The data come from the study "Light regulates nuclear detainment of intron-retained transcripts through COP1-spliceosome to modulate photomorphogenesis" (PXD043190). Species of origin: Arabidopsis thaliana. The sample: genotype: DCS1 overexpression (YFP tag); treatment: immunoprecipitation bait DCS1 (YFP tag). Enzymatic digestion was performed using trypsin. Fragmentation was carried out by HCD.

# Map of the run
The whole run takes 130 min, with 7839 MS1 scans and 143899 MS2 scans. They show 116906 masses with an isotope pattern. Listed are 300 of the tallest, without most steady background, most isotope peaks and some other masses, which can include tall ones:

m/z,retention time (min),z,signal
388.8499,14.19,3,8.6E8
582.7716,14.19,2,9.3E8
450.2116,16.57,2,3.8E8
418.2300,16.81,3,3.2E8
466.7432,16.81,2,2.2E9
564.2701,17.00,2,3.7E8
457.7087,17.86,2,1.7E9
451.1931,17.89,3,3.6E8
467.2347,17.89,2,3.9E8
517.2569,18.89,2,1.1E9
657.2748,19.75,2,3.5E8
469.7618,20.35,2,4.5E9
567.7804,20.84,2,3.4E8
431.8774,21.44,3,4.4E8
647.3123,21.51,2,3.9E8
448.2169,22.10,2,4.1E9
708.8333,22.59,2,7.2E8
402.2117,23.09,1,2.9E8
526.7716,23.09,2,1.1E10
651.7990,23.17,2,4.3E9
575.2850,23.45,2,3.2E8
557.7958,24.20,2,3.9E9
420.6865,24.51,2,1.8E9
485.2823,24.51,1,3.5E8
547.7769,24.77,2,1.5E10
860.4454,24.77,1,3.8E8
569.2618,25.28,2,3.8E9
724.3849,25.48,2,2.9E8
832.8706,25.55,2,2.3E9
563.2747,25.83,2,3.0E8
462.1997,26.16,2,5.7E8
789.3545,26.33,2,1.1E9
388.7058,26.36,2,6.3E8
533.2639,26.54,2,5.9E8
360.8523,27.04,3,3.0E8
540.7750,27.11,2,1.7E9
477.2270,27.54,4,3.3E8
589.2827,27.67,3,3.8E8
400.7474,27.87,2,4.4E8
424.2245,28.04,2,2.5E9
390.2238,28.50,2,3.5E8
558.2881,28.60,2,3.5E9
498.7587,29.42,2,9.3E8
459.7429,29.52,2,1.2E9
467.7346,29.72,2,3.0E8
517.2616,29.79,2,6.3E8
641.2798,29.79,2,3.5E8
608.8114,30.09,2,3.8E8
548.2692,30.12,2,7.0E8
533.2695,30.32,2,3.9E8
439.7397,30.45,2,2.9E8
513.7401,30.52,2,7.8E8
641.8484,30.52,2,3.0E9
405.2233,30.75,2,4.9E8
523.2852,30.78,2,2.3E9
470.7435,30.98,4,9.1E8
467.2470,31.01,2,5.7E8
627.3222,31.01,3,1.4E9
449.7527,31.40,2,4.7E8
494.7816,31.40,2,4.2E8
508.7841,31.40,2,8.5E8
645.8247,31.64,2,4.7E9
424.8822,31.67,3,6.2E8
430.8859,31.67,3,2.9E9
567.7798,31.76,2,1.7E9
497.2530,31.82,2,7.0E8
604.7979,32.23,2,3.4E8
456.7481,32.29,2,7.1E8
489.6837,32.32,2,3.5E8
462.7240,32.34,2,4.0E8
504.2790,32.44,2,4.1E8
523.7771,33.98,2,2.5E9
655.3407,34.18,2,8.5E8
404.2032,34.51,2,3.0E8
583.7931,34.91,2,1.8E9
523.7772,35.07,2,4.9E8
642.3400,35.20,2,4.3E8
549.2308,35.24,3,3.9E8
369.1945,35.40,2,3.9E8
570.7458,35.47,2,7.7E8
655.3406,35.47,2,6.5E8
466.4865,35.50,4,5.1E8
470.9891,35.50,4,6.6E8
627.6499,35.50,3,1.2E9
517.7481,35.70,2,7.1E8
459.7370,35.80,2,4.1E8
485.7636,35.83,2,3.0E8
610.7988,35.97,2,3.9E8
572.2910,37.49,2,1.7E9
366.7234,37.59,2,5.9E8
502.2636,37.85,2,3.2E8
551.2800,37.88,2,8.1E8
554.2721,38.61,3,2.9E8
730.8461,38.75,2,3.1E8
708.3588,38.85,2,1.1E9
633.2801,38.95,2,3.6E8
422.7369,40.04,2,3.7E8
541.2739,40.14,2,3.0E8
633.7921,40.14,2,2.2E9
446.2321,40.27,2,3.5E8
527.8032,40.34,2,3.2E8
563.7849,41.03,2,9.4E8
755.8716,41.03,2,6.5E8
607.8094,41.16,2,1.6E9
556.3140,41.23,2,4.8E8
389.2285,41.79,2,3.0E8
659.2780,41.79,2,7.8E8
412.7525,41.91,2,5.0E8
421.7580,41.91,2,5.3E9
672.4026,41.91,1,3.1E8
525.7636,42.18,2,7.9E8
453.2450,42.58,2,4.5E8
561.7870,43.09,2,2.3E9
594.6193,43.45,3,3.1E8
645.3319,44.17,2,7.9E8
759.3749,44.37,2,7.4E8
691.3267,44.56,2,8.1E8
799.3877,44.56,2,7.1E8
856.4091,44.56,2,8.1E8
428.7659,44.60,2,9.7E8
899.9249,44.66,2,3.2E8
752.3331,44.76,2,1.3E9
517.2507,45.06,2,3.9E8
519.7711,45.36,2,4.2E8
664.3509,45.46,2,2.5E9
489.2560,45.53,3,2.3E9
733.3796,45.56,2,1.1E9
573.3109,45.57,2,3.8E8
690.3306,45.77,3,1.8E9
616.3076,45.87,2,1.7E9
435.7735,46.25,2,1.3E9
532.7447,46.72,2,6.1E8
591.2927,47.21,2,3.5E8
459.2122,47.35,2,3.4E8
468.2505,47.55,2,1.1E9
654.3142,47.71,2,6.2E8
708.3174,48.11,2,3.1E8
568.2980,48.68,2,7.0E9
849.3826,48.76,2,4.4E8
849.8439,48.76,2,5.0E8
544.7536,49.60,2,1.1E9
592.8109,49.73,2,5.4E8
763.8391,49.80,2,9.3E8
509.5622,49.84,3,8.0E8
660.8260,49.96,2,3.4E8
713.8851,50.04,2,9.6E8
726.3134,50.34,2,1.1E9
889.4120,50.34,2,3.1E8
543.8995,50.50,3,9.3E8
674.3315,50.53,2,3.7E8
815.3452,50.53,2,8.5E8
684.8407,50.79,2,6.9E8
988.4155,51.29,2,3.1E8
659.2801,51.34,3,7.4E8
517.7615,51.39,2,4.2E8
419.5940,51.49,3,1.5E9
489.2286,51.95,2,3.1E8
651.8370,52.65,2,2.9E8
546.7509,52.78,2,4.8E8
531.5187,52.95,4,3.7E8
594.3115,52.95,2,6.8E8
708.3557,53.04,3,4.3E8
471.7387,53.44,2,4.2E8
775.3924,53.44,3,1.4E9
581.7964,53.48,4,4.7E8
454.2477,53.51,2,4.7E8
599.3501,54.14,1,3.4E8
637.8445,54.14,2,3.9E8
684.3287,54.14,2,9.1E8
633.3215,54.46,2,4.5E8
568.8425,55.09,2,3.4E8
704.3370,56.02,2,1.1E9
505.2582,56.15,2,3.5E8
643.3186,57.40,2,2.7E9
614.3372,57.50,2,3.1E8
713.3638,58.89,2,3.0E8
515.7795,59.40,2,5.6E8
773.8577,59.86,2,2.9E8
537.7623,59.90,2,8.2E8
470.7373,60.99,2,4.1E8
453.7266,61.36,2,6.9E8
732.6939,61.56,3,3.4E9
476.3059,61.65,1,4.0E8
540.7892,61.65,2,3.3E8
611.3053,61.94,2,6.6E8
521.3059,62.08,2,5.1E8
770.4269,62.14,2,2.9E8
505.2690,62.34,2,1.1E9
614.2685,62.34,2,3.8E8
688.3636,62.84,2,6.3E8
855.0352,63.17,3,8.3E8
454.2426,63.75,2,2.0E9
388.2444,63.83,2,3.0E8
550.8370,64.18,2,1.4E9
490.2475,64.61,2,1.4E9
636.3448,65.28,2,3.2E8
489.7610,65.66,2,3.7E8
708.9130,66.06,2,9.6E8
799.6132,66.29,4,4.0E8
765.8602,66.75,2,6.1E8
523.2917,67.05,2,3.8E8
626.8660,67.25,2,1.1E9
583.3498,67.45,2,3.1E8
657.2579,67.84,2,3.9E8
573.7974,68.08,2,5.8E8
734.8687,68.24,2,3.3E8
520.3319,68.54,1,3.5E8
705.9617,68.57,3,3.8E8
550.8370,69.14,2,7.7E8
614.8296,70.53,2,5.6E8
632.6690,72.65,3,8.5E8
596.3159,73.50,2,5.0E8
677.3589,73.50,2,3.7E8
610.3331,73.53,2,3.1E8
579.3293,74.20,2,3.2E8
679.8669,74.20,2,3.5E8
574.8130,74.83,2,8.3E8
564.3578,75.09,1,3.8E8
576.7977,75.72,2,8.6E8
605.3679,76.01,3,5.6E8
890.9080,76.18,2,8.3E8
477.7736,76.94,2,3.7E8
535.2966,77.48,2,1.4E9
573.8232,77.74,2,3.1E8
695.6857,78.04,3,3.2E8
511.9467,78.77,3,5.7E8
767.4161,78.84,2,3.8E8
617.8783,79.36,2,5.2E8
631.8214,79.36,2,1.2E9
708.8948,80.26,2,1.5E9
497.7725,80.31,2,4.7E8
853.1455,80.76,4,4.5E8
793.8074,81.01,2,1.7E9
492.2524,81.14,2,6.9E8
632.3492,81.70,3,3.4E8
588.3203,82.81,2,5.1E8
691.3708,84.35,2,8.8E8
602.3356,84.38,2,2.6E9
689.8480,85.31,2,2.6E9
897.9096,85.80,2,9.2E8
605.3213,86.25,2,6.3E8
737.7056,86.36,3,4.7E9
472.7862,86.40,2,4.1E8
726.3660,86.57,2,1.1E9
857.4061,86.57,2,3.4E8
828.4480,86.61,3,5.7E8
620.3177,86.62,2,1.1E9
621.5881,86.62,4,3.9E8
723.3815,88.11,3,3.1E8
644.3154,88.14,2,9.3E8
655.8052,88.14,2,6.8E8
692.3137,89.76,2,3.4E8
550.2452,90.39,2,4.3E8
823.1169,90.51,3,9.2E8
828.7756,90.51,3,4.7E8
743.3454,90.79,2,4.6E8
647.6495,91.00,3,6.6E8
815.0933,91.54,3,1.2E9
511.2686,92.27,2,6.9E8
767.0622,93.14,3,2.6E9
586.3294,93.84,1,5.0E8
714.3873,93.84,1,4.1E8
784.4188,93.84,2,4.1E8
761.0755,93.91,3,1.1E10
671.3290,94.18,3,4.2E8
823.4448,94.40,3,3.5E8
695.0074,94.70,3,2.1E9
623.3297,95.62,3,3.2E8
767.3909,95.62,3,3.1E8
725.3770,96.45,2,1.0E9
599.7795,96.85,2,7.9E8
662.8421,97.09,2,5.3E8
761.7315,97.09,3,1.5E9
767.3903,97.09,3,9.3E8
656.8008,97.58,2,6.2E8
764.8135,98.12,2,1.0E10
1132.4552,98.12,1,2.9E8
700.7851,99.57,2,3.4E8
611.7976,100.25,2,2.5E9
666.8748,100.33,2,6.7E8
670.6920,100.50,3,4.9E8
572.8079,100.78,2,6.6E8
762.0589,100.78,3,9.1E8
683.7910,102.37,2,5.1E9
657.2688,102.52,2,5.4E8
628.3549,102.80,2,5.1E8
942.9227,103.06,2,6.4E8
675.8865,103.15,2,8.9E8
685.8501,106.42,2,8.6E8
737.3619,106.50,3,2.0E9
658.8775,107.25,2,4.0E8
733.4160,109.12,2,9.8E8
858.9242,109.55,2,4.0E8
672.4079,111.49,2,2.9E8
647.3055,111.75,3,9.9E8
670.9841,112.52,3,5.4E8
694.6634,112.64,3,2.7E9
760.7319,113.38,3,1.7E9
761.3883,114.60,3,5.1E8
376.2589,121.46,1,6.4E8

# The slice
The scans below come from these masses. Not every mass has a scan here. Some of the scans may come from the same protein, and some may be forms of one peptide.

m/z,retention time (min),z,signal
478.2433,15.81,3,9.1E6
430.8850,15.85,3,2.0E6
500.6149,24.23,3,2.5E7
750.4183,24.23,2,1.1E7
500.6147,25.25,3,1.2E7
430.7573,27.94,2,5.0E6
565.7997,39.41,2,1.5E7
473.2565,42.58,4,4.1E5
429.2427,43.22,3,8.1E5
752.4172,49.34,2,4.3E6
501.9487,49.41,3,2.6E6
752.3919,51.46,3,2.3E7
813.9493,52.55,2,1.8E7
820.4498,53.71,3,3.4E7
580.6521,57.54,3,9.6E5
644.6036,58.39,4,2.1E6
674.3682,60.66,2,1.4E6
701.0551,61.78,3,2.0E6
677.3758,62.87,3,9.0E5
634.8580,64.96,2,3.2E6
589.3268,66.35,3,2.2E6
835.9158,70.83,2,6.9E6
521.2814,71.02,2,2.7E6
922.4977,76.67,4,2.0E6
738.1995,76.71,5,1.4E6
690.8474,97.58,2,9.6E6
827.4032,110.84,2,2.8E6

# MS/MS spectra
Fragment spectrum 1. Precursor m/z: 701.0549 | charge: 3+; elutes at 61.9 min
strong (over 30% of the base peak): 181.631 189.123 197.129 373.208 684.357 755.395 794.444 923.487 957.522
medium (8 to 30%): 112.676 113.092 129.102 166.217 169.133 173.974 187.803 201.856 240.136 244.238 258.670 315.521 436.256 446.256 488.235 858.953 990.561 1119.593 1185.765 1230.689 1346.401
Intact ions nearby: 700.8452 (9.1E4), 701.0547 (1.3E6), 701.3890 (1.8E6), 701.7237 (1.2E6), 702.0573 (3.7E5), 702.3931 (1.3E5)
Sequence: KEETPVAPAPVETKPAAPVVA
Confidence in the match: 90%
Protein: Patellin-2 (PATL2, Q56ZI2)
Peaks accounted for: y2 +VA (189.12) | b4 (488.24) | b6 +PV (684.36) | b7 +A (755.40) | b9 +PA (923.49) | b11 +PV (1119.59) | b17 2+ (858.95) | b2-H2O (240.14) | int PV-CO (169.13) | int PV (197.13) | int PVAPA (436.26)

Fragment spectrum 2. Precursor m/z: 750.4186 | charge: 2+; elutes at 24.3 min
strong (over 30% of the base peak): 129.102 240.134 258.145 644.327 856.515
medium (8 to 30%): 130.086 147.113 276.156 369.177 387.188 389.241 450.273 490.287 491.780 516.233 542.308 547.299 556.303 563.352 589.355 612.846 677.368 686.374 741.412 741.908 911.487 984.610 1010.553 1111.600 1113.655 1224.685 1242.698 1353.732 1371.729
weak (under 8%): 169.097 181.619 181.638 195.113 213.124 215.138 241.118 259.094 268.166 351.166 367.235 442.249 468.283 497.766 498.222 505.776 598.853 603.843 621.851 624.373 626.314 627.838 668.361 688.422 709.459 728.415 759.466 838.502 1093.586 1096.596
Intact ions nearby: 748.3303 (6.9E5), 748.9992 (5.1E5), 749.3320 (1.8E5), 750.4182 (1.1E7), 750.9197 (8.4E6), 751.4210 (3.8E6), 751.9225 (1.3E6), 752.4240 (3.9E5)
Sequence: KEEEKPAVVTIEK
Confidence in the match: 99%
Protein: Patellin-2 (PATL2, Q56ZI2)
Peaks accounted for: y1 +K (147.11) | y2 +E (276.16) | y3 +I (389.24) | y4 +T (490.29) | y5 +V (589.36) | y6 +V (688.42) | y7 +A (759.47) | y8 +P (856.52) | y9 +K (984.61) | y10 +E (1113.66) | y11 +E (1242.70) | y11 2+ (621.85) | y12 +E (1371.73) | y12 2+ (686.37) | b2 +KE (258.15) | b3 +E (387.19) | b4 +E (516.23) | b5 +K (644.33) | b8 +PAV (911.49) | b9 +V (1010.55) | b9 2+ (505.78) | b10 +T (1111.60) | b10 2+ (556.30) | b11 +I (1224.69) | b11 2+ (612.85) | b12 +E (1353.73) | b12 2+ (677.37) | y1-H2O (129.10) | y1-NH3 (130.09) | y8-H2O (838.50) | b2-H2O (240.13) | b2-NH3 (241.12) | b3-H2O (369.18) | b4-H2O (498.22) | b5-H2O (626.31) | b10-H2O (1093.59) | b10-H2O 2+ (547.30) | b11-H2O 2+ (603.84) | b12-H2O 2+ (668.36) | p-H2O 2+ (741.41) | p-NH3 2+ (741.91) | int PA (169.10) | int TI (215.14) | int EE (259.09) | int PAV (268.17) | int PAVV (367.24) | int PAVVT (468.28)

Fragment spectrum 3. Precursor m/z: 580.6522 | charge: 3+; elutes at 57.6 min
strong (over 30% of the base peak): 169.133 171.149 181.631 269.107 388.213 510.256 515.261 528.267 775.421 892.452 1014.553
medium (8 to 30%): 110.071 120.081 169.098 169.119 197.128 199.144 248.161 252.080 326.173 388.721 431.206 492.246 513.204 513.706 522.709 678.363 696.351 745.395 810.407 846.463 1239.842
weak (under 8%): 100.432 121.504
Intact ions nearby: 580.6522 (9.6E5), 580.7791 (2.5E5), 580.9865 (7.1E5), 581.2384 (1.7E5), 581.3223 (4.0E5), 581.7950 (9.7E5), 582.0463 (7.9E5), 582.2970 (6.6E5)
Sequence: VVPVETTPAAPVTTETK
Confidence in the match: 90%
Protein: Patellin-2 (PATL2, Q56ZI2)
Peaks accounted for: y2 +TK (248.16) | y6 (678.36) | y7 +P (775.42) | y7 2+ (388.21) | y8 +A (846.46) | y10 +PA (1014.55) | b2 +VV (199.14) | a2 (171.15) | int PVE (326.17) | int PVETT (528.27)

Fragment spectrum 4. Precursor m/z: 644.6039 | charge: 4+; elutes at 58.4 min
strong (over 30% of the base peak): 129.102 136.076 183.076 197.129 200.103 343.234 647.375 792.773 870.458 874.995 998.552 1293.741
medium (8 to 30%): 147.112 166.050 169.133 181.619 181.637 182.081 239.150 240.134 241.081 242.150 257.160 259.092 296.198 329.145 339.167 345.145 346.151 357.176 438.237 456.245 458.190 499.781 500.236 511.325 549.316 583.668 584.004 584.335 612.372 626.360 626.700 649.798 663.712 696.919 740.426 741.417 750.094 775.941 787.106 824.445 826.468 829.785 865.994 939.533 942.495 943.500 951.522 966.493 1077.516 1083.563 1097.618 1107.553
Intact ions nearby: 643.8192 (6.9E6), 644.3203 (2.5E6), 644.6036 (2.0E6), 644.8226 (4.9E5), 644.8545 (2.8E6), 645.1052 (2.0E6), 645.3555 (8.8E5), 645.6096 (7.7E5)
Sequence: AQEEIQKPTASVPVVKEETPAPVK
Confidence in the match: 99%
Protein: Patellin-2 (PATL2, Q56ZI2)
Peaks accounted for: y1 +K (147.11) | y3 +PV (343.23) | y5 +PA (511.33) | y6 +T (612.37) | y7 +E (741.42) | y8 +E (870.46) | y9 +K (998.55) | y9 2+ (499.78) | y10 +V (1097.62) | y10 2+ (549.32) | y12 +PV (1293.74) | y12 2+ (647.38) | y14 2+ +SV (740.43) | y15 2+ +A (775.94) | y16 2+ +T (826.47) | y17 2+ +P (875.00) | y17 3+ (583.67) | y18 3+ +K (626.36) | y22 3+ (792.77) | b2 +AQ (200.10) | b3 +E (329.15) | b4 +E (458.19) | y1-H2O (129.10) | y17-H2O 2+ (865.99) | b2-NH3 (183.08) | int VP-CO (169.13) | int VP (197.13) | int EE-H2O (241.08) | int IQ (242.15) | int QK (257.16) | int EE (259.09) | int VPV (296.20) | int PTAS (357.18) | int PTASV (456.25) | int QEEI (500.24) | y17 3+ M+1 (584.00) | y17 3+ M+2 (584.34) | y18 3+ M+1 (626.70)

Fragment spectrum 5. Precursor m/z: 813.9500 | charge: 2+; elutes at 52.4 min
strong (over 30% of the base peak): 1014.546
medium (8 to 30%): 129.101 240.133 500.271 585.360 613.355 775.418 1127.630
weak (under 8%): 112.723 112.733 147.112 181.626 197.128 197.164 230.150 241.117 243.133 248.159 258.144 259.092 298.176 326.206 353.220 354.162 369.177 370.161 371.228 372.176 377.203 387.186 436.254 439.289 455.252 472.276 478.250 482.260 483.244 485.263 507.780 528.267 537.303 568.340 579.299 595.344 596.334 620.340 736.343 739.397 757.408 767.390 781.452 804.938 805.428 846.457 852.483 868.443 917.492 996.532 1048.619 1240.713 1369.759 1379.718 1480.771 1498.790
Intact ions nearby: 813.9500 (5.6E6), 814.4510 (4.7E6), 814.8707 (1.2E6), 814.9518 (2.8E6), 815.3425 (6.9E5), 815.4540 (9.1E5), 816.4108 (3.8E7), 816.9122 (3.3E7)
Sequence: KEEILPAAPVTTETK
Confidence in the match: 99%
Protein: Patellin-2 (PATL2, Q56ZI2)
Peaks accounted for: y1 +K (147.11) | y2 +T (248.16) | y3 +E (377.20) | y4 +T (478.25) | y5 +T (579.30) | y7 +PV (775.42) | y8 +A (846.46) | y9 +A (917.49) | y10 +P (1014.55) | y10 2+ (507.78) | y11 +L (1127.63) | y12 +I (1240.71) | y13 +E (1369.76) | y14 +E (1498.79) | b2 +KE (258.14) | b3 +E (387.19) | b4 +I (500.27) | b5 +L (613.36) | b7 +PA (781.45) | b8 +A (852.48) | y1-H2O (129.10) | y7-H2O (757.41) | y10-H2O (996.53) | b2-H2O (240.13) | b2-NH3 (241.12) | b3-H2O (369.18) | b3-NH3 (370.16) | b4-H2O (482.26) | b4-NH3 (483.24) | b5-H2O (595.34) | b5-NH3 (596.33) | a2 (230.15) | a4 (472.28) | a5 (585.36) | p-H2O 2+ (804.94) | p-NH3 2+ (805.43) | int PV (197.13) | int EI (243.13) | int EE (259.09) | int PVT (298.18) | int LPAA (353.22) | int EEI (372.18) | int PAAPV (436.25) | int EEIL (485.26) | int PVTTE (528.27) | int PAAPVT (537.30)

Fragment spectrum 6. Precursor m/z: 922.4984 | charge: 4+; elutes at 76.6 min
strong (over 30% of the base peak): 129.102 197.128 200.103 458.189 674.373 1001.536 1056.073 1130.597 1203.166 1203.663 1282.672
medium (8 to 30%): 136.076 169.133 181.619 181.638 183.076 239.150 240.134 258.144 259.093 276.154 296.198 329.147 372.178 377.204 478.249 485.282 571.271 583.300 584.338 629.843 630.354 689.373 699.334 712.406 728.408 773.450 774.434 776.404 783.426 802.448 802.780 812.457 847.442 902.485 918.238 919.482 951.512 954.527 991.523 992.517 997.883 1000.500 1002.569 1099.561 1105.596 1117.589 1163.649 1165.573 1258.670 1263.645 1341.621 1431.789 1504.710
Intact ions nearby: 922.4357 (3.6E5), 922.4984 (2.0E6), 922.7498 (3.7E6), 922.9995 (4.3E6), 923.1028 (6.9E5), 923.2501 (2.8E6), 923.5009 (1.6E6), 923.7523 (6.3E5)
Relative to scan 4, this peptide measures about 1111.58 Da heavier. Shared peaks include scan 4's b2, b3 and b4. Moved by the same mass, divided by the ion's charge: scan 4's y1 to 1258.67 (y11 here), y12 2+ to 1203.17 (y22 2+ here).
Sequence: AQEEIQKPTASVPVVKEETPAPVKEVEVPVTTEK
Confidence in the match: 90%
Protein: Patellin-2 (PATL2, Q56ZI2)
Peaks accounted for: y2 +EK (276.15) | y3 +T (377.20) | y4 +T (478.25) | y6 +PV (674.37) | y7 +V (773.45) | y8 +E (902.49) | y9 +V (1001.54) | y10 +E (1130.60) | y11 +K (1258.67) | y11 2+ (629.84) | y18 2+ (991.52) | y22 2+ (1203.17) | y22 3+ (802.45) | b2 +AQ (200.10) | b3 +E (329.15) | b4 +E (458.19) | b5 +I (571.27) | b6 +Q (699.33) | b12 (1282.67) | y1-H2O (129.10) | y2-H2O (258.14) | b2-NH3 (183.08) | b11-H2O (1165.57) | b11-H2O 2+ (583.30) | p-NH3 4+ (918.24) | int VP-CO (169.13) | int VP (197.13) | int EE (259.09) | int VPV (296.20) | int EEI (372.18) | y22 3+ M+1 (802.78) | y22 2+ M+1 (1203.66)

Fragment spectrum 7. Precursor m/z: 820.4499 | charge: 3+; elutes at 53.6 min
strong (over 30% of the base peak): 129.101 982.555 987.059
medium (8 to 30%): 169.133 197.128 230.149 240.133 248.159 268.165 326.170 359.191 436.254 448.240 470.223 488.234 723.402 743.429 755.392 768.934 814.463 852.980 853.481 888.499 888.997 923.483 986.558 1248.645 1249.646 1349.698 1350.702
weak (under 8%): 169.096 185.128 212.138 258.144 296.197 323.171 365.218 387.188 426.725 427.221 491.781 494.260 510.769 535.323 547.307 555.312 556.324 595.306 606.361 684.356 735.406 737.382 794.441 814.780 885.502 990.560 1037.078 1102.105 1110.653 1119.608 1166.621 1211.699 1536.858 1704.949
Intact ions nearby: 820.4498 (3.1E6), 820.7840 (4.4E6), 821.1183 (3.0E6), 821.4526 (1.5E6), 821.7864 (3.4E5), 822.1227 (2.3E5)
Against scan 1, the neutral mass is about 358.18 Da heavier. Shared peaks include scan 1's b4, b6, b7, b9 and b11. Moved by the same mass: scan 1's y2 to 547.31 (y5 here).
Sequence: KEETPVAPAPVETKPAAPVVAETK
Confidence in the match: 99%
Protein: Patellin-2 (PATL2, Q56ZI2)
Peaks accounted for: y2 +TK (248.16) | y4 +AE (448.24) | y5 +V (547.31) | y7 +PV (743.43) | y8 +A (814.46) | y9 +A (885.50) | y10 +P (982.56) | y10 2+ (491.78) | y11 +K (1110.65) | y12 +T (1211.70) | y15 +PVE (1536.86) | y15 2+ (768.93) | y17 +PA (1704.95) | y17 2+ (852.98) | y18 2+ +A (888.50) | y20 2+ +PV (986.56) | y21 2+ +T (1037.08) | b2 +KE (258.14) | b3 +E (387.19) | b4 +T (488.23) | b6 +PV (684.36) | b7 +A (755.39) | b8 2+ +P (426.73) | b9 +A (923.48) | b10 2+ +P (510.77) | b11 +V (1119.61) | b12 +E (1248.65) | b13 +T (1349.70) | y1-H2O (129.10) | b2-H2O (240.13) | b4-H2O (470.22) | b7-H2O (737.38) | a2 (230.15) | a3 (359.19) | p-NH3 3+ (814.78) | int AP (169.10) | int PV-CO (169.13) | int PV (197.13) | int PVA (268.17) | int PVV (296.20) | int PVE (326.17) | int PVAP (365.22) | int ETPV (427.22) | int PVAPA (436.25) | int PAPVE (494.26) | int PAAPVV (535.32) | int PVETK (555.31) | int PAPVET (595.31) | y17 2+ M+1 (853.48) | y18 2+ M+1 (889.00) | y20 2+ M+1 (987.06) | b12 M+1 (1249.65) | b13 M+1 (1350.70)

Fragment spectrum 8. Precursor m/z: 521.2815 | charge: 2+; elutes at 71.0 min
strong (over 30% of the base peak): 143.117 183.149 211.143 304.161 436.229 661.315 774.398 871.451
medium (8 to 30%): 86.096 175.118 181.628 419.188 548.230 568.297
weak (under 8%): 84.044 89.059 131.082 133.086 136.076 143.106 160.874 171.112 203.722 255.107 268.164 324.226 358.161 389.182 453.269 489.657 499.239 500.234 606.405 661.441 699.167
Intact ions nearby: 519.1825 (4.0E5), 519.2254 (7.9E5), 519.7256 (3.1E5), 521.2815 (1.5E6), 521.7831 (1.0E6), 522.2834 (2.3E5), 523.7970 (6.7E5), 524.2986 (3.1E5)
Sequence: GIPLLEDER
Confidence in the match: 99%
Protein: Patellin-2 (PATL2, Q56ZI2)
Peaks accounted for: y1 +R (175.12) | y2 +E (304.16) | y3 +D (419.19) | y4 +E (548.23) | y5 +L (661.32) | y6 +L (774.40) | y7 +P (871.45) | y7 2+ (436.23) | b2 +GI (171.11) | b3 +P (268.16) | a2 (143.12) | int IP-CO (183.15) | int IP (211.14) | int IPL (324.23) | int LED (358.16) | int PLLE (453.27) | int PLLED (568.30) | E-H2O immonium (84.04) | L/I immonium (86.10)

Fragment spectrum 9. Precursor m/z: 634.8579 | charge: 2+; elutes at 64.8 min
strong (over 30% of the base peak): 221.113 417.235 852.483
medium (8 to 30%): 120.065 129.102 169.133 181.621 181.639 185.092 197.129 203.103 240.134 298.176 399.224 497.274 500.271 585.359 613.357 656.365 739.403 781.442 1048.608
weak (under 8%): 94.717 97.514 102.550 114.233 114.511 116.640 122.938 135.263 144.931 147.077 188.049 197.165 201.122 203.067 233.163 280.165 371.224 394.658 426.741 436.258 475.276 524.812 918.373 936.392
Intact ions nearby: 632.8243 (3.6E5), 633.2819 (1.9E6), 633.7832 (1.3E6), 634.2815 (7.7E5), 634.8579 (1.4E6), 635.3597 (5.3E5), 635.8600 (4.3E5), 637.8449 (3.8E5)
Relative to scan 5, this peptide measures about 358.18 Da lighter. Recurring here: scan 5's b4, b5, b7 and b8. Moved by the same mass: scan 5's y4 to 120.07 (y1 here), y5 to 221.11 (y2 here), y7 to 417.24 (y4 here), y10 to 656.37 (y7 here).
Sequence: KEEILPAAPVTT
Confidence in the match: 99%
Protein: Patellin-2 (PATL2, Q56ZI2)
Peaks accounted for: y1 +T (120.07) | y2 +T (221.11) | y4 +PV (417.24) | y7 +PAA (656.37) | b4 (500.27) | b5 +L (613.36) | b7 +PA (781.44) | b8 +A (852.48) | b8 2+ (426.74) | b9 2+ +P (475.28) | b10 +V (1048.61) | b10 2+ (524.81) | y2-H2O (203.10) | y4-H2O (399.22) | b2-H2O (240.13) | a5 (585.36) | int PV-CO (169.13) | int PV (197.13) | int VT (201.12) | int PVT-H2O (280.17) | int PVT (298.18) | int PAAPV (436.26)

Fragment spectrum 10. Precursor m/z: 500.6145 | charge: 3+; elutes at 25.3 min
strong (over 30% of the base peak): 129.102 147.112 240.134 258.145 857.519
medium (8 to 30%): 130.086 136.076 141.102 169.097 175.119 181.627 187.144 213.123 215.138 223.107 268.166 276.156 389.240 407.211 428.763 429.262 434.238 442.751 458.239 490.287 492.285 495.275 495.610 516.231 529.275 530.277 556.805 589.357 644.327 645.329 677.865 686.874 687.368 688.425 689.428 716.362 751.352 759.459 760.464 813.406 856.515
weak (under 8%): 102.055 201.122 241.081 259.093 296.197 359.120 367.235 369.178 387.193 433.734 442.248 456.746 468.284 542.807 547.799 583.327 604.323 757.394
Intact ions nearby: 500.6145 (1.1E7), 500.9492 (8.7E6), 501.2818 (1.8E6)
Same neutral mass as scan 2, at another charge. Recurring here: scan 2's y1, y2, y3, y4, y5, y6, y7 and y8.
Sequence: KEEEKPAVVTIEK
Confidence in the match: 99%
Protein: Patellin-2 (PATL2, Q56ZI2)
Peaks accounted for: y1 +K (147.11) | y2 +E (276.16) | y3 +I (389.24) | y4 +T (490.29) | y5 +V (589.36) | y6 +V (688.43) | y7 +A (759.46) | y8 +P (856.52) | y8 2+ (428.76) | b2 +KE (258.15) | b4 +EE (516.23) | b5 +K (644.33) | y1-H2O (129.10) | y1-NH3 (130.09) | y12-NH3 2+ (677.87) | b2-H2O (240.13) | b3-H2O (369.18) | int PAV (268.17) | int PAVV (367.24) | int PAVVT (468.28) | E immonium (102.06) | y8 2+ M+1 (429.26)

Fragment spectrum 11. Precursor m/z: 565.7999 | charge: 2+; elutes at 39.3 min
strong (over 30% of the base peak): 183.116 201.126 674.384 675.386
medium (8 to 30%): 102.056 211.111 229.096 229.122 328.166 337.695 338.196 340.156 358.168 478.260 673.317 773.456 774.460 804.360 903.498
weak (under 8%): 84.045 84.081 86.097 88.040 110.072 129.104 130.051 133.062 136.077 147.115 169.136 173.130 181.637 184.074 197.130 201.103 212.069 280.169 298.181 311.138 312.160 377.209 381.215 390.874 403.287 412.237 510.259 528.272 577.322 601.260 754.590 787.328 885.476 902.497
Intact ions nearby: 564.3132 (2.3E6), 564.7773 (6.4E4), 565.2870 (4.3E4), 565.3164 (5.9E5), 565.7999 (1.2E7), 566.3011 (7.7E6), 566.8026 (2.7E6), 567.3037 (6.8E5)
Relative to scan 6, this peptide measures about 2556.38 Da lighter. Shared peaks include scan 6's y3, y4, y6, y7 and y8.
Sequence: EVEVPVTTEK
Confidence in the match: 99%
Protein: Patellin-2 (PATL2, Q56ZI2)
Peaks accounted for: y1 +K (147.12) | y3 +TE (377.21) | y4 +T (478.26) | y5 +V (577.32) | y6 +P (674.38) | y6 2+ (337.70) | y7 +V (773.46) | y8 +E (902.50) | b2 +EV (229.12) | b3 +E (358.17) | y1-H2O (129.10) | y8-NH3 (885.48) | b2-H2O (211.11) | b3-H2O (340.16) | a1 (102.06) | a2 (201.13) | int VP-CO (169.14) | int VP (197.13) | int PVT-H2O (280.17) | int PVT (298.18) | int PVTTE (528.27) | E-H2O immonium (84.05) | K-NH3 immonium (84.08)

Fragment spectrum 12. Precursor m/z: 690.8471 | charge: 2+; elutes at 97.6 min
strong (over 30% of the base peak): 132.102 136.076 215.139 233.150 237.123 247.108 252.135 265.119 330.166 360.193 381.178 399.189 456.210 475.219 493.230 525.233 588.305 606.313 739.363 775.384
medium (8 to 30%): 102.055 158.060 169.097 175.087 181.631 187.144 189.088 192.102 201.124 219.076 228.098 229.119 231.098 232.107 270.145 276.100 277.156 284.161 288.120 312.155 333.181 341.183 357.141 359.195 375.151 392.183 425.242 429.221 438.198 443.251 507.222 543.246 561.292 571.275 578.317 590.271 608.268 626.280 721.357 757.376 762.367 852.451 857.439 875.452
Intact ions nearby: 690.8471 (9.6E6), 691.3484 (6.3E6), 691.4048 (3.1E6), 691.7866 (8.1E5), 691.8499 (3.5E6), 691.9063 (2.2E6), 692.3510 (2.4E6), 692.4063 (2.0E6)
Sequence: YTIDLPATEGSTL
Confidence in the match: 99%
Protein: Patellin-2 (PATL2, Q56ZI2)
Peaks accounted for: y1 +L (132.10) | y2 +T (233.15) | y8 (775.38) | b2 +YT (265.12) | b4 +ID (493.23) | b5 +L (606.31) | b8 +PAT (875.45) | y2-H2O (215.14) | y4-H2O (359.20) | y8-H2O (757.38) | b2-H2O (247.11) | b3-H2O (360.19) | b4-H2O (475.22) | b5-H2O (588.31) | b8-H2O (857.44) | a2 (237.12) | a5 (578.32) | int PA (169.10) | int ST (189.09) | int ID-CO (201.12) | int ID (229.12) | int TE (231.10) | int PAT-H2O (252.14) | int PAT (270.15) | int TEG (288.12) | int TID-H2O (312.16) | int TID (330.17) | int TEGS (375.15) | int PATE (399.19) | int TIDL (443.25) | int PATEG (456.21) | int PATEGS (543.25) | E immonium (102.06) | Y immonium (136.08)

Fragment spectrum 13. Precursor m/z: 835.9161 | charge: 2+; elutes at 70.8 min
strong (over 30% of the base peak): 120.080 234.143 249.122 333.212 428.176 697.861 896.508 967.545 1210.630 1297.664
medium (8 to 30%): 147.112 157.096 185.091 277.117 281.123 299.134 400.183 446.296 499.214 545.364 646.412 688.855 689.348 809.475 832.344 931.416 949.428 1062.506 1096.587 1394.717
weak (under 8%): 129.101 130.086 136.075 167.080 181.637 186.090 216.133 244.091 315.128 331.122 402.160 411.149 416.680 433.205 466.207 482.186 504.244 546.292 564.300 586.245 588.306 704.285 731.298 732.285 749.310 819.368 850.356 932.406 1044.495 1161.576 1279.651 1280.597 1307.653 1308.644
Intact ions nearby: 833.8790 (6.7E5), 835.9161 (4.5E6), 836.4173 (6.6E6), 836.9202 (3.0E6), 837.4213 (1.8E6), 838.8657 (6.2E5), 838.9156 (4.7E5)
Sequence: FEPSNEASYTVIVSK
Confidence in the match: 99%
Protein: Patellin-2 (PATL2, Q56ZI2)
Peaks accounted for: y1 +K (147.11) | y2 +S (234.14) | y3 +V (333.21) | y4 +I (446.30) | y5 +V (545.36) | y6 +T (646.41) | y7 +Y (809.48) | y8 +S (896.51) | y9 +A (967.55) | y10 +E (1096.59) | y11 +N (1210.63) | y12 +S (1297.66) | y13 +P (1394.72) | y13 2+ (697.86) | b2 +FE (277.12) | b6 (704.29) | y1-H2O (129.10) | y1-NH3 (130.09) | y2-H2O (216.13) | y12-H2O (1279.65) | y13-H2O 2+ (688.86) | y13-NH3 2+ (689.35) | a2 (249.12) | int PS-CO (157.10) | int PS-H2O (167.08) | int PS (185.09) | int NE (244.09) | int PSN-H2O (281.12) | int PSN (299.13) | int NEA (315.13) | int SNE (331.12) | int SNEA (402.16) | int EPSN (428.18) | int PSNEA (499.21) | int PSNEAS (586.25) | F immonium (120.08) | Y immonium (136.08)

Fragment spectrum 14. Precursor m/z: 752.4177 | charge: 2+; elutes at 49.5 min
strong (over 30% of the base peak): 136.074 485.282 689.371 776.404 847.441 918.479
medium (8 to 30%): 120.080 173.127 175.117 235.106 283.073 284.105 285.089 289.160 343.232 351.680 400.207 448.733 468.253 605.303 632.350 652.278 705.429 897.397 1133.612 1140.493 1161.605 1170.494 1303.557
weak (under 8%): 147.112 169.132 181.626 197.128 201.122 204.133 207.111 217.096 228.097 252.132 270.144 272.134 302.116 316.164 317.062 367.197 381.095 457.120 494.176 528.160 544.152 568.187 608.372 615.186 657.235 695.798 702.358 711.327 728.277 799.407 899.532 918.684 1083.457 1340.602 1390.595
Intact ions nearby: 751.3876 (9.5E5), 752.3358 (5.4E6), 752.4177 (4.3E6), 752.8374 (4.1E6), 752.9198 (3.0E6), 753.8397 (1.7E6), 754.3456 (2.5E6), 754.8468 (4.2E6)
Sequence: REFTAPPPPPAPVK
Confidence in the match: 90%
Protein: Patellin-2 (PATL2, Q56ZI2)
Peaks accounted for: y1 +K (147.11) | y3 +PV (343.23) | y6 +PPA (608.37) | y7 +P (705.43) | y9 +PP (899.53) | b5 (605.30) | b6 +P (702.36) | b7 +P (799.41) | b7 2+ (400.21) | b8 2+ +P (448.73) | b11 +PPA (1161.61) | a11 (1133.61) | F immonium (120.08)

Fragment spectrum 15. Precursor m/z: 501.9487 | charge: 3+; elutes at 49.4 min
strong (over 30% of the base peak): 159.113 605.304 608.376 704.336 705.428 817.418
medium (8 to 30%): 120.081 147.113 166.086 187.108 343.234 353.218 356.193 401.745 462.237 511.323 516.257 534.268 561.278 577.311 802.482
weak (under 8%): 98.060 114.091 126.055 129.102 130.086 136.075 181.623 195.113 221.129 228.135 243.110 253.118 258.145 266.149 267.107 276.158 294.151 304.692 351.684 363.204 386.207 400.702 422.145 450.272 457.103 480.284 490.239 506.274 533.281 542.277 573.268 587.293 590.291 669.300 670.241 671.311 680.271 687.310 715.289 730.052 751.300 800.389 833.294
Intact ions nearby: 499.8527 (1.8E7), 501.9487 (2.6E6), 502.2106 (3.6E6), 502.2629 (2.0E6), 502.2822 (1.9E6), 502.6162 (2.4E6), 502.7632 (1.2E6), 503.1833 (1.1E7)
The same neutral mass as scan 14, at another charge and at about the same time. Recurring here: scan 14's b5, y1, y3, y6 and y7.
Sequence: REFTAPPPPPAPVK
Confidence in the match: 99%
Protein: Patellin-2 (PATL2, Q56ZI2)
Peaks accounted for: y1 +K (147.11) | y3 +PV (343.23) | y5 +PA (511.32) | y6 +P (608.38) | y6 2+ (304.69) | y7 +P (705.43) | y7 2+ (353.22) | y8 +P (802.48) | y8 2+ (401.75) | y9 2+ +P (450.27) | b4 (534.27) | b5 +A (605.30) | b6 2+ +P (351.68) | y1-H2O (129.10) | y1-NH3 (130.09) | b4-H2O (516.26) | b5-H2O (587.29) | b5-H2O 2+ (294.15) | a4 (506.27) | a5 (577.31) | int PP (195.11) | int APP (266.15) | int APPP (363.20) | F immonium (120.08)

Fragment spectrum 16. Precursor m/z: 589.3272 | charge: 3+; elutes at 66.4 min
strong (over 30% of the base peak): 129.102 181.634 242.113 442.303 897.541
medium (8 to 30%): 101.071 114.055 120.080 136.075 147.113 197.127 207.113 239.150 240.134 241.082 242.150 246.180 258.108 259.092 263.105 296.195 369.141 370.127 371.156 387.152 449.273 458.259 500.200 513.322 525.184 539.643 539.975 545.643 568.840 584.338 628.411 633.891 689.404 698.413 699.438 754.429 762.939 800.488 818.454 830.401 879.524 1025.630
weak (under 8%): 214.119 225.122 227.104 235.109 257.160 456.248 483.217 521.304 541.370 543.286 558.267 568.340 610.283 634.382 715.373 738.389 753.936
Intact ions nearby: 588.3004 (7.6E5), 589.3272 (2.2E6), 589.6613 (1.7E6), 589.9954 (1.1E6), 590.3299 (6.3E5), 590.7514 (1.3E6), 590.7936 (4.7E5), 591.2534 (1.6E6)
Sequence: [Acetyl]-AQEEIQKPTASVPVVK
Confidence in the match: 99%
Protein: Patellin-2 (PATL2, Q56ZI2)
Peaks accounted for: y1 +K (147.11) | y2 +V (246.18) | y4 +PV (442.30) | y5 +V (541.37) | y7 +AS (699.44) | y8 +T (800.49) | y9 +P (897.54) | y9 2+ (449.27) | y10 +K (1025.63) | y10 2+ (513.32) | y12 2+ +IQ (633.89) | y13 2+ +E (698.41) | y14 2+ +E (762.94) | b1 +[Acetyl]-A (114.06) | b2 +Q (242.11) | b3 +E (371.16) | b4 +E (500.20) | y1-H2O (129.10) | y9-H2O (879.52) | y11-H2O 2+ (568.34) | y11-NH3 2+ (568.84) | y13-H2O 2+ (689.40) | y14-H2O 2+ (753.94) | y14-NH3 2+ (754.43) | y15-NH3 2+ (818.45) | a2 (214.12) | int VP (197.13) | int EE-H2O (241.08) | int IQ (242.15) | int QK (257.16) | int QE (258.11) | int EE (259.09) | int VPV (296.20) | int QEE-H2O (369.14) | int QEE (387.15) | int PTASV (456.25) | Q immonium (101.07)

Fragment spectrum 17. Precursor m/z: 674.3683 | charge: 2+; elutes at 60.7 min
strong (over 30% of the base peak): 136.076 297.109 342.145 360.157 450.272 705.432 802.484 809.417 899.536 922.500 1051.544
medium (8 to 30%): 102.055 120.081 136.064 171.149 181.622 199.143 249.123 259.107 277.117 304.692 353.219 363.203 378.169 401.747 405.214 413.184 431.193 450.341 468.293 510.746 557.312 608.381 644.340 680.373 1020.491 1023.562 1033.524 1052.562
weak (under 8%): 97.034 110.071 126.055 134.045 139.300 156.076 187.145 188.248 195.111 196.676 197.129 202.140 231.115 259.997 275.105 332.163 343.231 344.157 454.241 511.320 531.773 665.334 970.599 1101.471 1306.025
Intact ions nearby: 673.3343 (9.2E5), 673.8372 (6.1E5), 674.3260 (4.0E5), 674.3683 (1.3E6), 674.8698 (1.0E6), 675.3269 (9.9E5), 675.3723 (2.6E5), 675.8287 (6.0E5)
Relative to scan 14, the neutral mass is about 156.10 Da lighter. Recurring here: scan 14's y3, y6, y7 and y9.
Sequence: EFTAPPPPPAPVK
Confidence in the match: 99%
Protein: Patellin-2 (PATL2, Q56ZI2)
Peaks accounted for: y3 +PVK (343.23) | y5 +PA (511.32) | y6 +P (608.38) | y6 2+ (304.69) | y7 +P (705.43) | y7 2+ (353.22) | y8 +P (802.48) | y8 2+ (401.75) | y9 +P (899.54) | y9 2+ (450.27) | b2 +EF (277.12) | b3 +T (378.17) | b2-H2O (259.11) | b3-H2O (360.16) | b4-H2O (431.19) | a1 (102.06) | a2 (249.12) | int PP (195.11) | int PV (197.13) | int APPP (363.20) | int PPPPPA (557.31) | F immonium (120.08)

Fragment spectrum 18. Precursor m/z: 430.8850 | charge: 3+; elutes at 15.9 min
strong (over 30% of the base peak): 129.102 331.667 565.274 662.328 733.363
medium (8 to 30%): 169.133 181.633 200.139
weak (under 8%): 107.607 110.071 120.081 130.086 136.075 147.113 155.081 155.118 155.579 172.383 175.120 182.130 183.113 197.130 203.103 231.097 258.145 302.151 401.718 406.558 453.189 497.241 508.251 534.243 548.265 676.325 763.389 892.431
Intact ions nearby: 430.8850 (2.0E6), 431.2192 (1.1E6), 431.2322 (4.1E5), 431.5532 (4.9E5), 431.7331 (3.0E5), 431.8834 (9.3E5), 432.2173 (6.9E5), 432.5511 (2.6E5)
Sequence: PVTTETKEEEK
Confidence in the match: 99%
Protein: Patellin-2 (PATL2, Q56ZI2)
Peaks accounted for: y1 +K (147.11) | y3 2+ +EE (203.10) | y4 +E (534.24) | y5 +K (662.33) | y5 2+ (331.67) | y6 +T (763.39) | y7 +E (892.43) | y8 2+ +T (497.24) | b2 +PV (197.13) | b9 2+ (508.25) | y1-H2O (129.10) | y1-NH3 (130.09) | y2-H2O (258.15) | a2 (169.13) | int TE (231.10)

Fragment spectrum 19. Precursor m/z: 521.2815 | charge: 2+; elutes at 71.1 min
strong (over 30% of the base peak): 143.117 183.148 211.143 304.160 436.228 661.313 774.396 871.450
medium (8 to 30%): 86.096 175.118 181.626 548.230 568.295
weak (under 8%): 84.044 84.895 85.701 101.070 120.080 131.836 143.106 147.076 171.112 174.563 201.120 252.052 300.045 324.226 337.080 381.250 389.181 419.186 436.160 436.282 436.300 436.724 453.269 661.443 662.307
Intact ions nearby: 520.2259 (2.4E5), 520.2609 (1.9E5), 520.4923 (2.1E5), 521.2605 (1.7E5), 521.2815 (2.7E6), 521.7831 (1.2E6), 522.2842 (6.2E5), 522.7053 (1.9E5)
The same precursor as scan 8 and at about the same time. The peaks in common include that scan's y1, y2, y3, y4, y5, y6, y7 and y7 2+.
Sequence: GIPLLEDER
Confidence in the match: 99%
Protein: Patellin-2 (PATL2, Q56ZI2)
Peaks accounted for: y1 +R (175.12) | y2 +E (304.16) | y3 +D (419.19) | y4 +E (548.23) | y5 +L (661.31) | y6 +L (774.40) | y7 +P (871.45) | y7 2+ (436.23) | b2 +GI (171.11) | b4 +PL (381.25) | a2 (143.12) | int IP-CO (183.15) | int IP (211.14) | int IPL (324.23) | int PLLE (453.27) | int PLLED (568.30) | E-H2O immonium (84.04) | L/I immonium (86.10)

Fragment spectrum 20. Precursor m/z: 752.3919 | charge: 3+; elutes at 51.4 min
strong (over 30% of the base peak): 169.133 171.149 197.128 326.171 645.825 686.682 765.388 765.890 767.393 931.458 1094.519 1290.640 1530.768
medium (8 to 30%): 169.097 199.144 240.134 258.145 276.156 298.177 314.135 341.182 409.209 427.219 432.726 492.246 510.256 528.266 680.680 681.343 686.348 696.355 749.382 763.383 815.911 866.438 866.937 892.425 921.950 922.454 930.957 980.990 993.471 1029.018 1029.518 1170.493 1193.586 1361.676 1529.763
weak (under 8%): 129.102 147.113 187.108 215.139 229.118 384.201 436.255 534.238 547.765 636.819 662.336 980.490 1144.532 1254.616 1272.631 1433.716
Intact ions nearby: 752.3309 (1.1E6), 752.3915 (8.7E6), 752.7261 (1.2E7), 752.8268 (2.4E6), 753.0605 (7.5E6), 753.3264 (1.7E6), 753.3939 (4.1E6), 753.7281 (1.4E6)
Against scan 3, this peptide measures about 515.22 Da heavier. Recurring here: that scan's b2. Moved by the same mass, divided by the ion's charge: that scan's y2 to 763.38 (y6 here), y6 to 1193.59 (y10 here), y7 to 1290.64 (y11 here), y7 2+ to 645.83 (y11 2+ here), y8 to 1361.68 (y12 here).
Sequence: VVPVETTPAAPVTTETKEEEK
Confidence in the match: 99%
Protein: Patellin-2 (PATL2, Q56ZI2)
Peaks accounted for: y1 +K (147.11) | y2 +E (276.16) | y4 +EE (534.24) | y5 +K (662.34) | y6 +T (763.38) | y7 +E (892.43) | y8 +T (993.47) | y9 +T (1094.52) | y9 2+ (547.77) | y10 +V (1193.59) | y11 +P (1290.64) | y11 2+ (645.83) | y12 +A (1361.68) | y12 2+ (681.34) | y14 +PA (1529.76) | y14 2+ (765.39) | y15 2+ +T (815.91) | y16 2+ +T (866.44) | y17 2+ +E (930.96) | y18 2+ +V (980.49) | y19 2+ +P (1029.02) | y19 3+ (686.35) | b2 +VV (199.14) | y1-H2O (129.10) | y2-H2O (258.15) | y11-H2O (1272.63) | y11-H2O 2+ (636.82) | y17-H2O 2+ (921.95) | a2 (171.15) | int PA (169.10) | int VP-CO (169.13) | int VP (197.13) | int VE (229.12) | int PAA (240.13) | int PVT (298.18) | int PVE (326.17) | int TPAA (341.18) | int PVET (427.22) | int PAAPV (436.26) | int PVETT (528.27) | y19 3+ M+1 (686.68) | y14 2+ M+1 (765.89) | y16 2+ M+1 (866.94) | y17-H2O 2+ M+1 (922.45) | y17 2+ M+1 (931.46) | y18 2+ M+1 (980.99) | y19 2+ M+1 (1029.52) | y14 M+1 (1530.77)

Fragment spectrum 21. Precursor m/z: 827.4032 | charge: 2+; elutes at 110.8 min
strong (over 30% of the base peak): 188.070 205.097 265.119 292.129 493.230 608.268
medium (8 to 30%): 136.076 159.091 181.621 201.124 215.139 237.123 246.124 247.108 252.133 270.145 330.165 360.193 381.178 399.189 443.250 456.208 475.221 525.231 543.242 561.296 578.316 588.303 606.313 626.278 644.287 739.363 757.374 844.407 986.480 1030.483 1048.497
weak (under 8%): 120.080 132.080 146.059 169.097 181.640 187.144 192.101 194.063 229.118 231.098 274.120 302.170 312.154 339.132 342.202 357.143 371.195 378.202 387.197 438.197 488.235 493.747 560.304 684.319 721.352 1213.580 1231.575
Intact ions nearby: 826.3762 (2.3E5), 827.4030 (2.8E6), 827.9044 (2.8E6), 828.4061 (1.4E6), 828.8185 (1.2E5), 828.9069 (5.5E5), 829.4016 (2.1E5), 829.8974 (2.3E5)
Against scan 12, this peptide measures about 273.11 Da heavier. Shared peaks include scan 12's b2, b4 and b5. Moved by the same mass: scan 12's y8 to 1048.50 (y10 here).
Sequence: YTIDLPATEGSTLSW
Confidence in the match: 90%
Protein: Patellin-2 (PATL2, Q56ZI2)
Peaks accounted for: y1 +W (205.10) | y2 +S (292.13) | y10 (1048.50) | b2 +YT (265.12) | b3 +I (378.20) | b4 +D (493.23) | b5 +L (606.31) | y2-H2O (274.12) | y10-H2O (1030.48) | b2-H2O (247.11) | b3-H2O (360.19) | b4-H2O (475.22) | b5-H2O (588.30) | b9-H2O (986.48) | b12-H2O (1231.58) | a2 (237.12) | a5 (578.32) | int PA (169.10) | int TI-CO (187.14) | int LS (201.12) | int TI (215.14) | int ID (229.12) | int TE (231.10) | int PAT-H2O (252.13) | int PAT (270.15) | int STL (302.17) | int TID-H2O (312.15) | int TID (330.17) | int IDL (342.20) | int PATE (399.19) | int TIDL (443.25) | int PATEG (456.21) | int PATEGS (543.24) | Y immonium (136.08) | W immonium (159.09)

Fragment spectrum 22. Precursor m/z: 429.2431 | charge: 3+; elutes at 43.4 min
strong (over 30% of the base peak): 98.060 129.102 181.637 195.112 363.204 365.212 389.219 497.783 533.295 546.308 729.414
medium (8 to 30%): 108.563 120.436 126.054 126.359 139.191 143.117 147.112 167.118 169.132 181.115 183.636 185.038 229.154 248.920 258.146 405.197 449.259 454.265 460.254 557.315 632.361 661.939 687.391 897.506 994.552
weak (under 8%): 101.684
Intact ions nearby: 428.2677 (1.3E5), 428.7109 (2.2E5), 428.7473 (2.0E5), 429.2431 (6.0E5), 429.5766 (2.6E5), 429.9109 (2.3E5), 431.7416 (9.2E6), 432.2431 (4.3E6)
Sequence: PPPPPAPVKEEK
Confidence in the match: 99%
Protein: Patellin-2 (PATL2, Q56ZI2)
Peaks accounted for: y1 +K (147.11) | y3 +EE (405.20) | y4 +K (533.30) | y5 +V (632.36) | y6 +P (729.41) | y6 2+ (365.21) | y8 +PA (897.51) | y8 2+ (449.26) | y9 +P (994.55) | y9 2+ (497.78) | y10 2+ +P (546.31) | b2 +PP (195.11) | b4 +PP (389.22) | b6 +PA (557.32) | y1-H2O (129.10) | y2-H2O (258.15) | a2 (167.12) | int PPPA (363.20) | int PVKE (454.27) | int PPPPA (460.25)

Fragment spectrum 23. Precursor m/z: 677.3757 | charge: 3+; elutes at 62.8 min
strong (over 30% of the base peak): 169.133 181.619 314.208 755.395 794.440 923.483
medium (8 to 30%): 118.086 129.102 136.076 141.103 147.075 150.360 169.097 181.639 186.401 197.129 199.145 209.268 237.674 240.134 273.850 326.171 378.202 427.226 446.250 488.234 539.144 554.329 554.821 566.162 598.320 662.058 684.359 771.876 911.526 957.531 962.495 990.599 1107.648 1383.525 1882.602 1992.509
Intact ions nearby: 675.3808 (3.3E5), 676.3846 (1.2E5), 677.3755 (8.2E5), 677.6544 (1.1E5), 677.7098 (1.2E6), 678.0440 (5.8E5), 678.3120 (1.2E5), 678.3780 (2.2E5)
Against scan 1, this peptide measures about 71.04 Da lighter. Shared peaks include that scan's b4, b6, b7 and b9. Shifted by that mass: that scan's y2 to 118.09 (y1 here).
Sequence: KEETPVAPAPVETKPAAPVV
Confidence in the match: 90%
Protein: Patellin-2 (PATL2, Q56ZI2)
Peaks accounted for: y1 +V (118.09) | y3 +PV (314.21) | y9 (911.53) | y11 +PV (1107.65) | y11 2+ (554.33) | b4 (488.23) | b6 +PV (684.36) | b7 +A (755.40) | b7 2+ (378.20) | b9 +PA (923.48) | y2-H2O (199.15) | b2-H2O (240.13) | int AP-CO (141.10) | int AP (169.10) | int PV-CO (169.13) | int PV (197.13) | int PVE (326.17)

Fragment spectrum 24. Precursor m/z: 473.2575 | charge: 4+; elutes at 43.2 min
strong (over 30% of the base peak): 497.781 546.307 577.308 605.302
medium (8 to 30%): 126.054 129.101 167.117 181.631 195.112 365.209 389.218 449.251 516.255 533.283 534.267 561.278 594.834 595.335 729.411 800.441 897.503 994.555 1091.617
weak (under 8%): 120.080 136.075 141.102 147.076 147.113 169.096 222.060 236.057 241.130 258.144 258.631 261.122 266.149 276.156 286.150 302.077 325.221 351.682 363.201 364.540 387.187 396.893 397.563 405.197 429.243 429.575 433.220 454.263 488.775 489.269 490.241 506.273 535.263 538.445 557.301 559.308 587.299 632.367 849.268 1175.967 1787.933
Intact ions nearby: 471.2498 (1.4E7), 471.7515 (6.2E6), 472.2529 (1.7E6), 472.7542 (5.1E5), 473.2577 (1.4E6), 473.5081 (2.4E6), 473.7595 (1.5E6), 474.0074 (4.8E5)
Compared with scan 15, this peptide measures about 386.18 Da heavier. Shared peaks include scan 15's b4, b5, b6 2+ and y1. Shifted by that mass, divided by the ion's charge: scan 15's y3 to 729.41 (y6 here), y5 to 897.50 (y8 here), y6 to 994.56 (y9 here), y6 2+ to 497.78 (y9 2+ here), y7 to 1091.62 (y10 here).
Sequence: REFTAPPPPPAPVKEEK
Confidence in the match: 99%
Protein: Patellin-2 (PATL2, Q56ZI2)
Peaks accounted for: y1 +K (147.11) | y2 +E (276.16) | y3 +E (405.20) | y5 +VK (632.37) | y6 +P (729.41) | y6 2+ (365.21) | y7 +A (800.44) | y8 +P (897.50) | y8 2+ (449.25) | y9 +P (994.56) | y9 2+ (497.78) | y10 +P (1091.62) | y10 2+ (546.31) | y10 3+ (364.54) | y11 2+ +P (594.83) | y11 3+ (396.89) | y12 3+ +P (429.24) | b2 +RE (286.15) | b3 +F (433.22) | b4 +T (534.27) | b5 +A (605.30) | b6 2+ +P (351.68) | y1-H2O (129.10) | y2-H2O (258.14) | y3-H2O (387.19) | y9-H2O 2+ (488.78) | y9-NH3 2+ (489.27) | b4-H2O (516.26) | b4-H2O 2+ (258.63) | b5-H2O (587.30) | a4 (506.27) | a5 (577.31) | int AP-CO (141.10) | int PP-CO (167.12) | int AP (169.10) | int PP (195.11) | int APP (266.15) | int PVK (325.22) | int APPP (363.20) | int PPPP (389.22) | int PVKE (454.26) | F immonium (120.08) | y12 3+ M+1 (429.58) | y11 2+ M+1 (595.34)

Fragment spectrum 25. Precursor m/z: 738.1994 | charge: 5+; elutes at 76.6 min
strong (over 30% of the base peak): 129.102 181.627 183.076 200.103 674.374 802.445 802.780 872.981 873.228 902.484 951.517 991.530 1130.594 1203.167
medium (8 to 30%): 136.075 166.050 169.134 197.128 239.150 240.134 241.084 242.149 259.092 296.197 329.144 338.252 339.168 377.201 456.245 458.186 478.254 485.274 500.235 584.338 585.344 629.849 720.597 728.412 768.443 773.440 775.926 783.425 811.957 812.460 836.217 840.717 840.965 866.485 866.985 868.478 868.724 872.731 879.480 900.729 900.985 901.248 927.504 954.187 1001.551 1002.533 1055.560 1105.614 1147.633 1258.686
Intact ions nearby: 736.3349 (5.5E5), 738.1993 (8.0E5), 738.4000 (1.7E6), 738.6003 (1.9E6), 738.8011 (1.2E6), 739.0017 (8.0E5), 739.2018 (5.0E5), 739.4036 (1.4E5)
The same neutral mass as scan 6, at another charge and at about the same time. Shared peaks include that scan's y8, y9, y10, y11, y11 2+, y18 2+, y22 2+ and y22 3+.
Sequence: AQEEIQKPTASVPVVKEETPAPVKEVEVPVTTEK
Confidence in the match: 90%
Protein: Patellin-2 (PATL2, Q56ZI2)
Peaks accounted for: y3 +TEK (377.20) | y4 +T (478.25) | y6 +PV (674.37) | y7 +V (773.44) | y8 +E (902.48) | y9 +V (1001.55) | y10 +E (1130.59) | y11 +K (1258.69) | y11 2+ (629.85) | y15 2+ (811.96) | y18 2+ +EET (991.53) | y19 2+ +K (1055.56) | y22 2+ +PVV (1203.17) | y22 3+ (802.45) | y27 3+ (954.19) | b2 +AQ (200.10) | b3 +E (329.14) | b4 +E (458.19) | y1-H2O (129.10) | b2-NH3 (183.08) | int VPV (296.20) | int PTASV (456.25) | int QEEI (500.24) | y22 3+ M+1 (802.78) | y15 2+ M+1 (812.46)

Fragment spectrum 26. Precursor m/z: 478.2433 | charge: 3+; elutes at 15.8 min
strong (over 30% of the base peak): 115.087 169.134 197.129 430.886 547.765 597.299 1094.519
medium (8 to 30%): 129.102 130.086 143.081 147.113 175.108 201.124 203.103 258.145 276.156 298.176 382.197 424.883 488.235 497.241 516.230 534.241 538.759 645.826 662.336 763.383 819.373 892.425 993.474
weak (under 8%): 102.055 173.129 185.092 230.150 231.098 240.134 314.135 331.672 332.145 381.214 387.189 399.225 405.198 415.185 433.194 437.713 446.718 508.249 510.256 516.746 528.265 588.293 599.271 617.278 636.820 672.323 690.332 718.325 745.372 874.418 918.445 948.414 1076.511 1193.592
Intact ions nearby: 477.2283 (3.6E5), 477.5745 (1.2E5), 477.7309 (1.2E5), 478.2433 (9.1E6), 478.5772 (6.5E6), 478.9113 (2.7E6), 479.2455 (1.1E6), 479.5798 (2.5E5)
Relative to scan 18, the neutral mass is about 142.07 Da heavier. The two peak together, so the shorter may have broken off the longer in the ion source. Shared peaks include scan 18's y1, y3 2+, y4, y5, y5 2+, y6, y7 and y8 2+.
Sequence: AAPVTTETKEEEK
Confidence in the match: 99%
Protein: Patellin-2 (PATL2, Q56ZI2)
Peaks accounted for: y1 +K (147.11) | y2 +E (276.16) | y3 +E (405.20) | y3 2+ (203.10) | y4 +E (534.24) | y5 +K (662.34) | y5 2+ (331.67) | y6 +T (763.38) | y6 2+ (382.20) | y7 +E (892.43) | y7 2+ (446.72) | y8 +T (993.47) | y8 2+ (497.24) | y9 +T (1094.52) | y9 2+ (547.77) | y10 +V (1193.59) | y10 2+ (597.30) | y11 2+ +P (645.83) | y11 3+ (430.89) | b2 +AA (143.08) | b3 +P (240.13) | y1-H2O (129.10) | y1-NH3 (130.09) | y2-H2O (258.15) | y3-H2O (387.19) | y4-H2O (516.23) | y6-H2O (745.37) | y7-H2O (874.42) | y7-H2O 2+ (437.71) | y8-H2O 2+ (488.24) | y9-H2O (1076.51) | y9-H2O 2+ (538.76) | y10-H2O 2+ (588.29) | y11-H2O 2+ (636.82) | a2 (115.09) | int PV-CO (169.13) | int VT-CO (173.13) | int PV (197.13) | int VT (201.12) | int TK (230.15) | int TE (231.10) | int PVT (298.18) | int TTE-H2O (314.14) | int TTE (332.15) | int PVTT (399.23) | int TTET (433.19) | int PVTTE (528.27) | E immonium (102.06)

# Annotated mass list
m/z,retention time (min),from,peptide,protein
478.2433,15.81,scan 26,AAPVTTETKEEEK,PATL2
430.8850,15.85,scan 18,PVTTETKEEEK,PATL2
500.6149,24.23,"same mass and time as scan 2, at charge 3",KEEEKPAVVTIEK,PATL2
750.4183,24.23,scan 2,KEEEKPAVVTIEK,PATL2
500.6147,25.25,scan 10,KEEEKPAVVTIEK,PATL2
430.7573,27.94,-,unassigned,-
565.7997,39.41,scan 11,EVEVPVTTEK,PATL2
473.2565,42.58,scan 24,REFTAPPPPPAPVKEEK,PATL2
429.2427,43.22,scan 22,PPPPPAPVKEEK,PATL2
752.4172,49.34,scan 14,REFTAPPPPPAPVK,PATL2
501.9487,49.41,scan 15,REFTAPPPPPAPVK,PATL2
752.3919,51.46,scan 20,VVPVETTPAAPVTTETKEEEK,PATL2
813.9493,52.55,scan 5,KEEILPAAPVTTETK,PATL2
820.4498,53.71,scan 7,KEETPVAPAPVETKPAAPVVAETK,PATL2
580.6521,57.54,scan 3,VVPVETTPAAPVTTETK,PATL2
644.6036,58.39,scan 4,AQEEIQKPTASVPVVKEETPAPVK,PATL2
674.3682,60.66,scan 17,EFTAPPPPPAPVK,PATL2
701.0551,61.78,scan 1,KEETPVAPAPVETKPAAPVVA,PATL2
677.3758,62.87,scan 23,KEETPVAPAPVETKPAAPVV,PATL2
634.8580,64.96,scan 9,KEEILPAAPVTT,PATL2
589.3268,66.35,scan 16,[Acetyl]-AQEEIQKPTASVPVVK,PATL2
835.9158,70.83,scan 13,FEPSNEASYTVIVSK,PATL2
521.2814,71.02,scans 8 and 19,GIPLLEDER,PATL2
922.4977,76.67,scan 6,AQEEIQKPTASVPVVKEETPAPVKEVEVPVTTEK,PATL2
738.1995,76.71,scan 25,AQEEIQKPTASVPVVKEETPAPVKEVEVPVTTEK,PATL2
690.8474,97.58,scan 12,YTIDLPATEGSTL,PATL2
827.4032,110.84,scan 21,YTIDLPATEGSTLSW,PATL2

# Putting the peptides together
- Scans 1, 2, 3, 4, 5, 6, 7, 8, 9, 10, 11, 12, 13, 14, 15, 16, 17, 18, 19, 20, 21, 22, 23, 24, 25 and 26: 22 peptides of Patellin-2 (PATL2, Q56ZI2). These scans cover residues 2-35, 112-128, 187-225, 230-250, 302-314, 355-363, 594-608 and 623-637 of its 683 residues.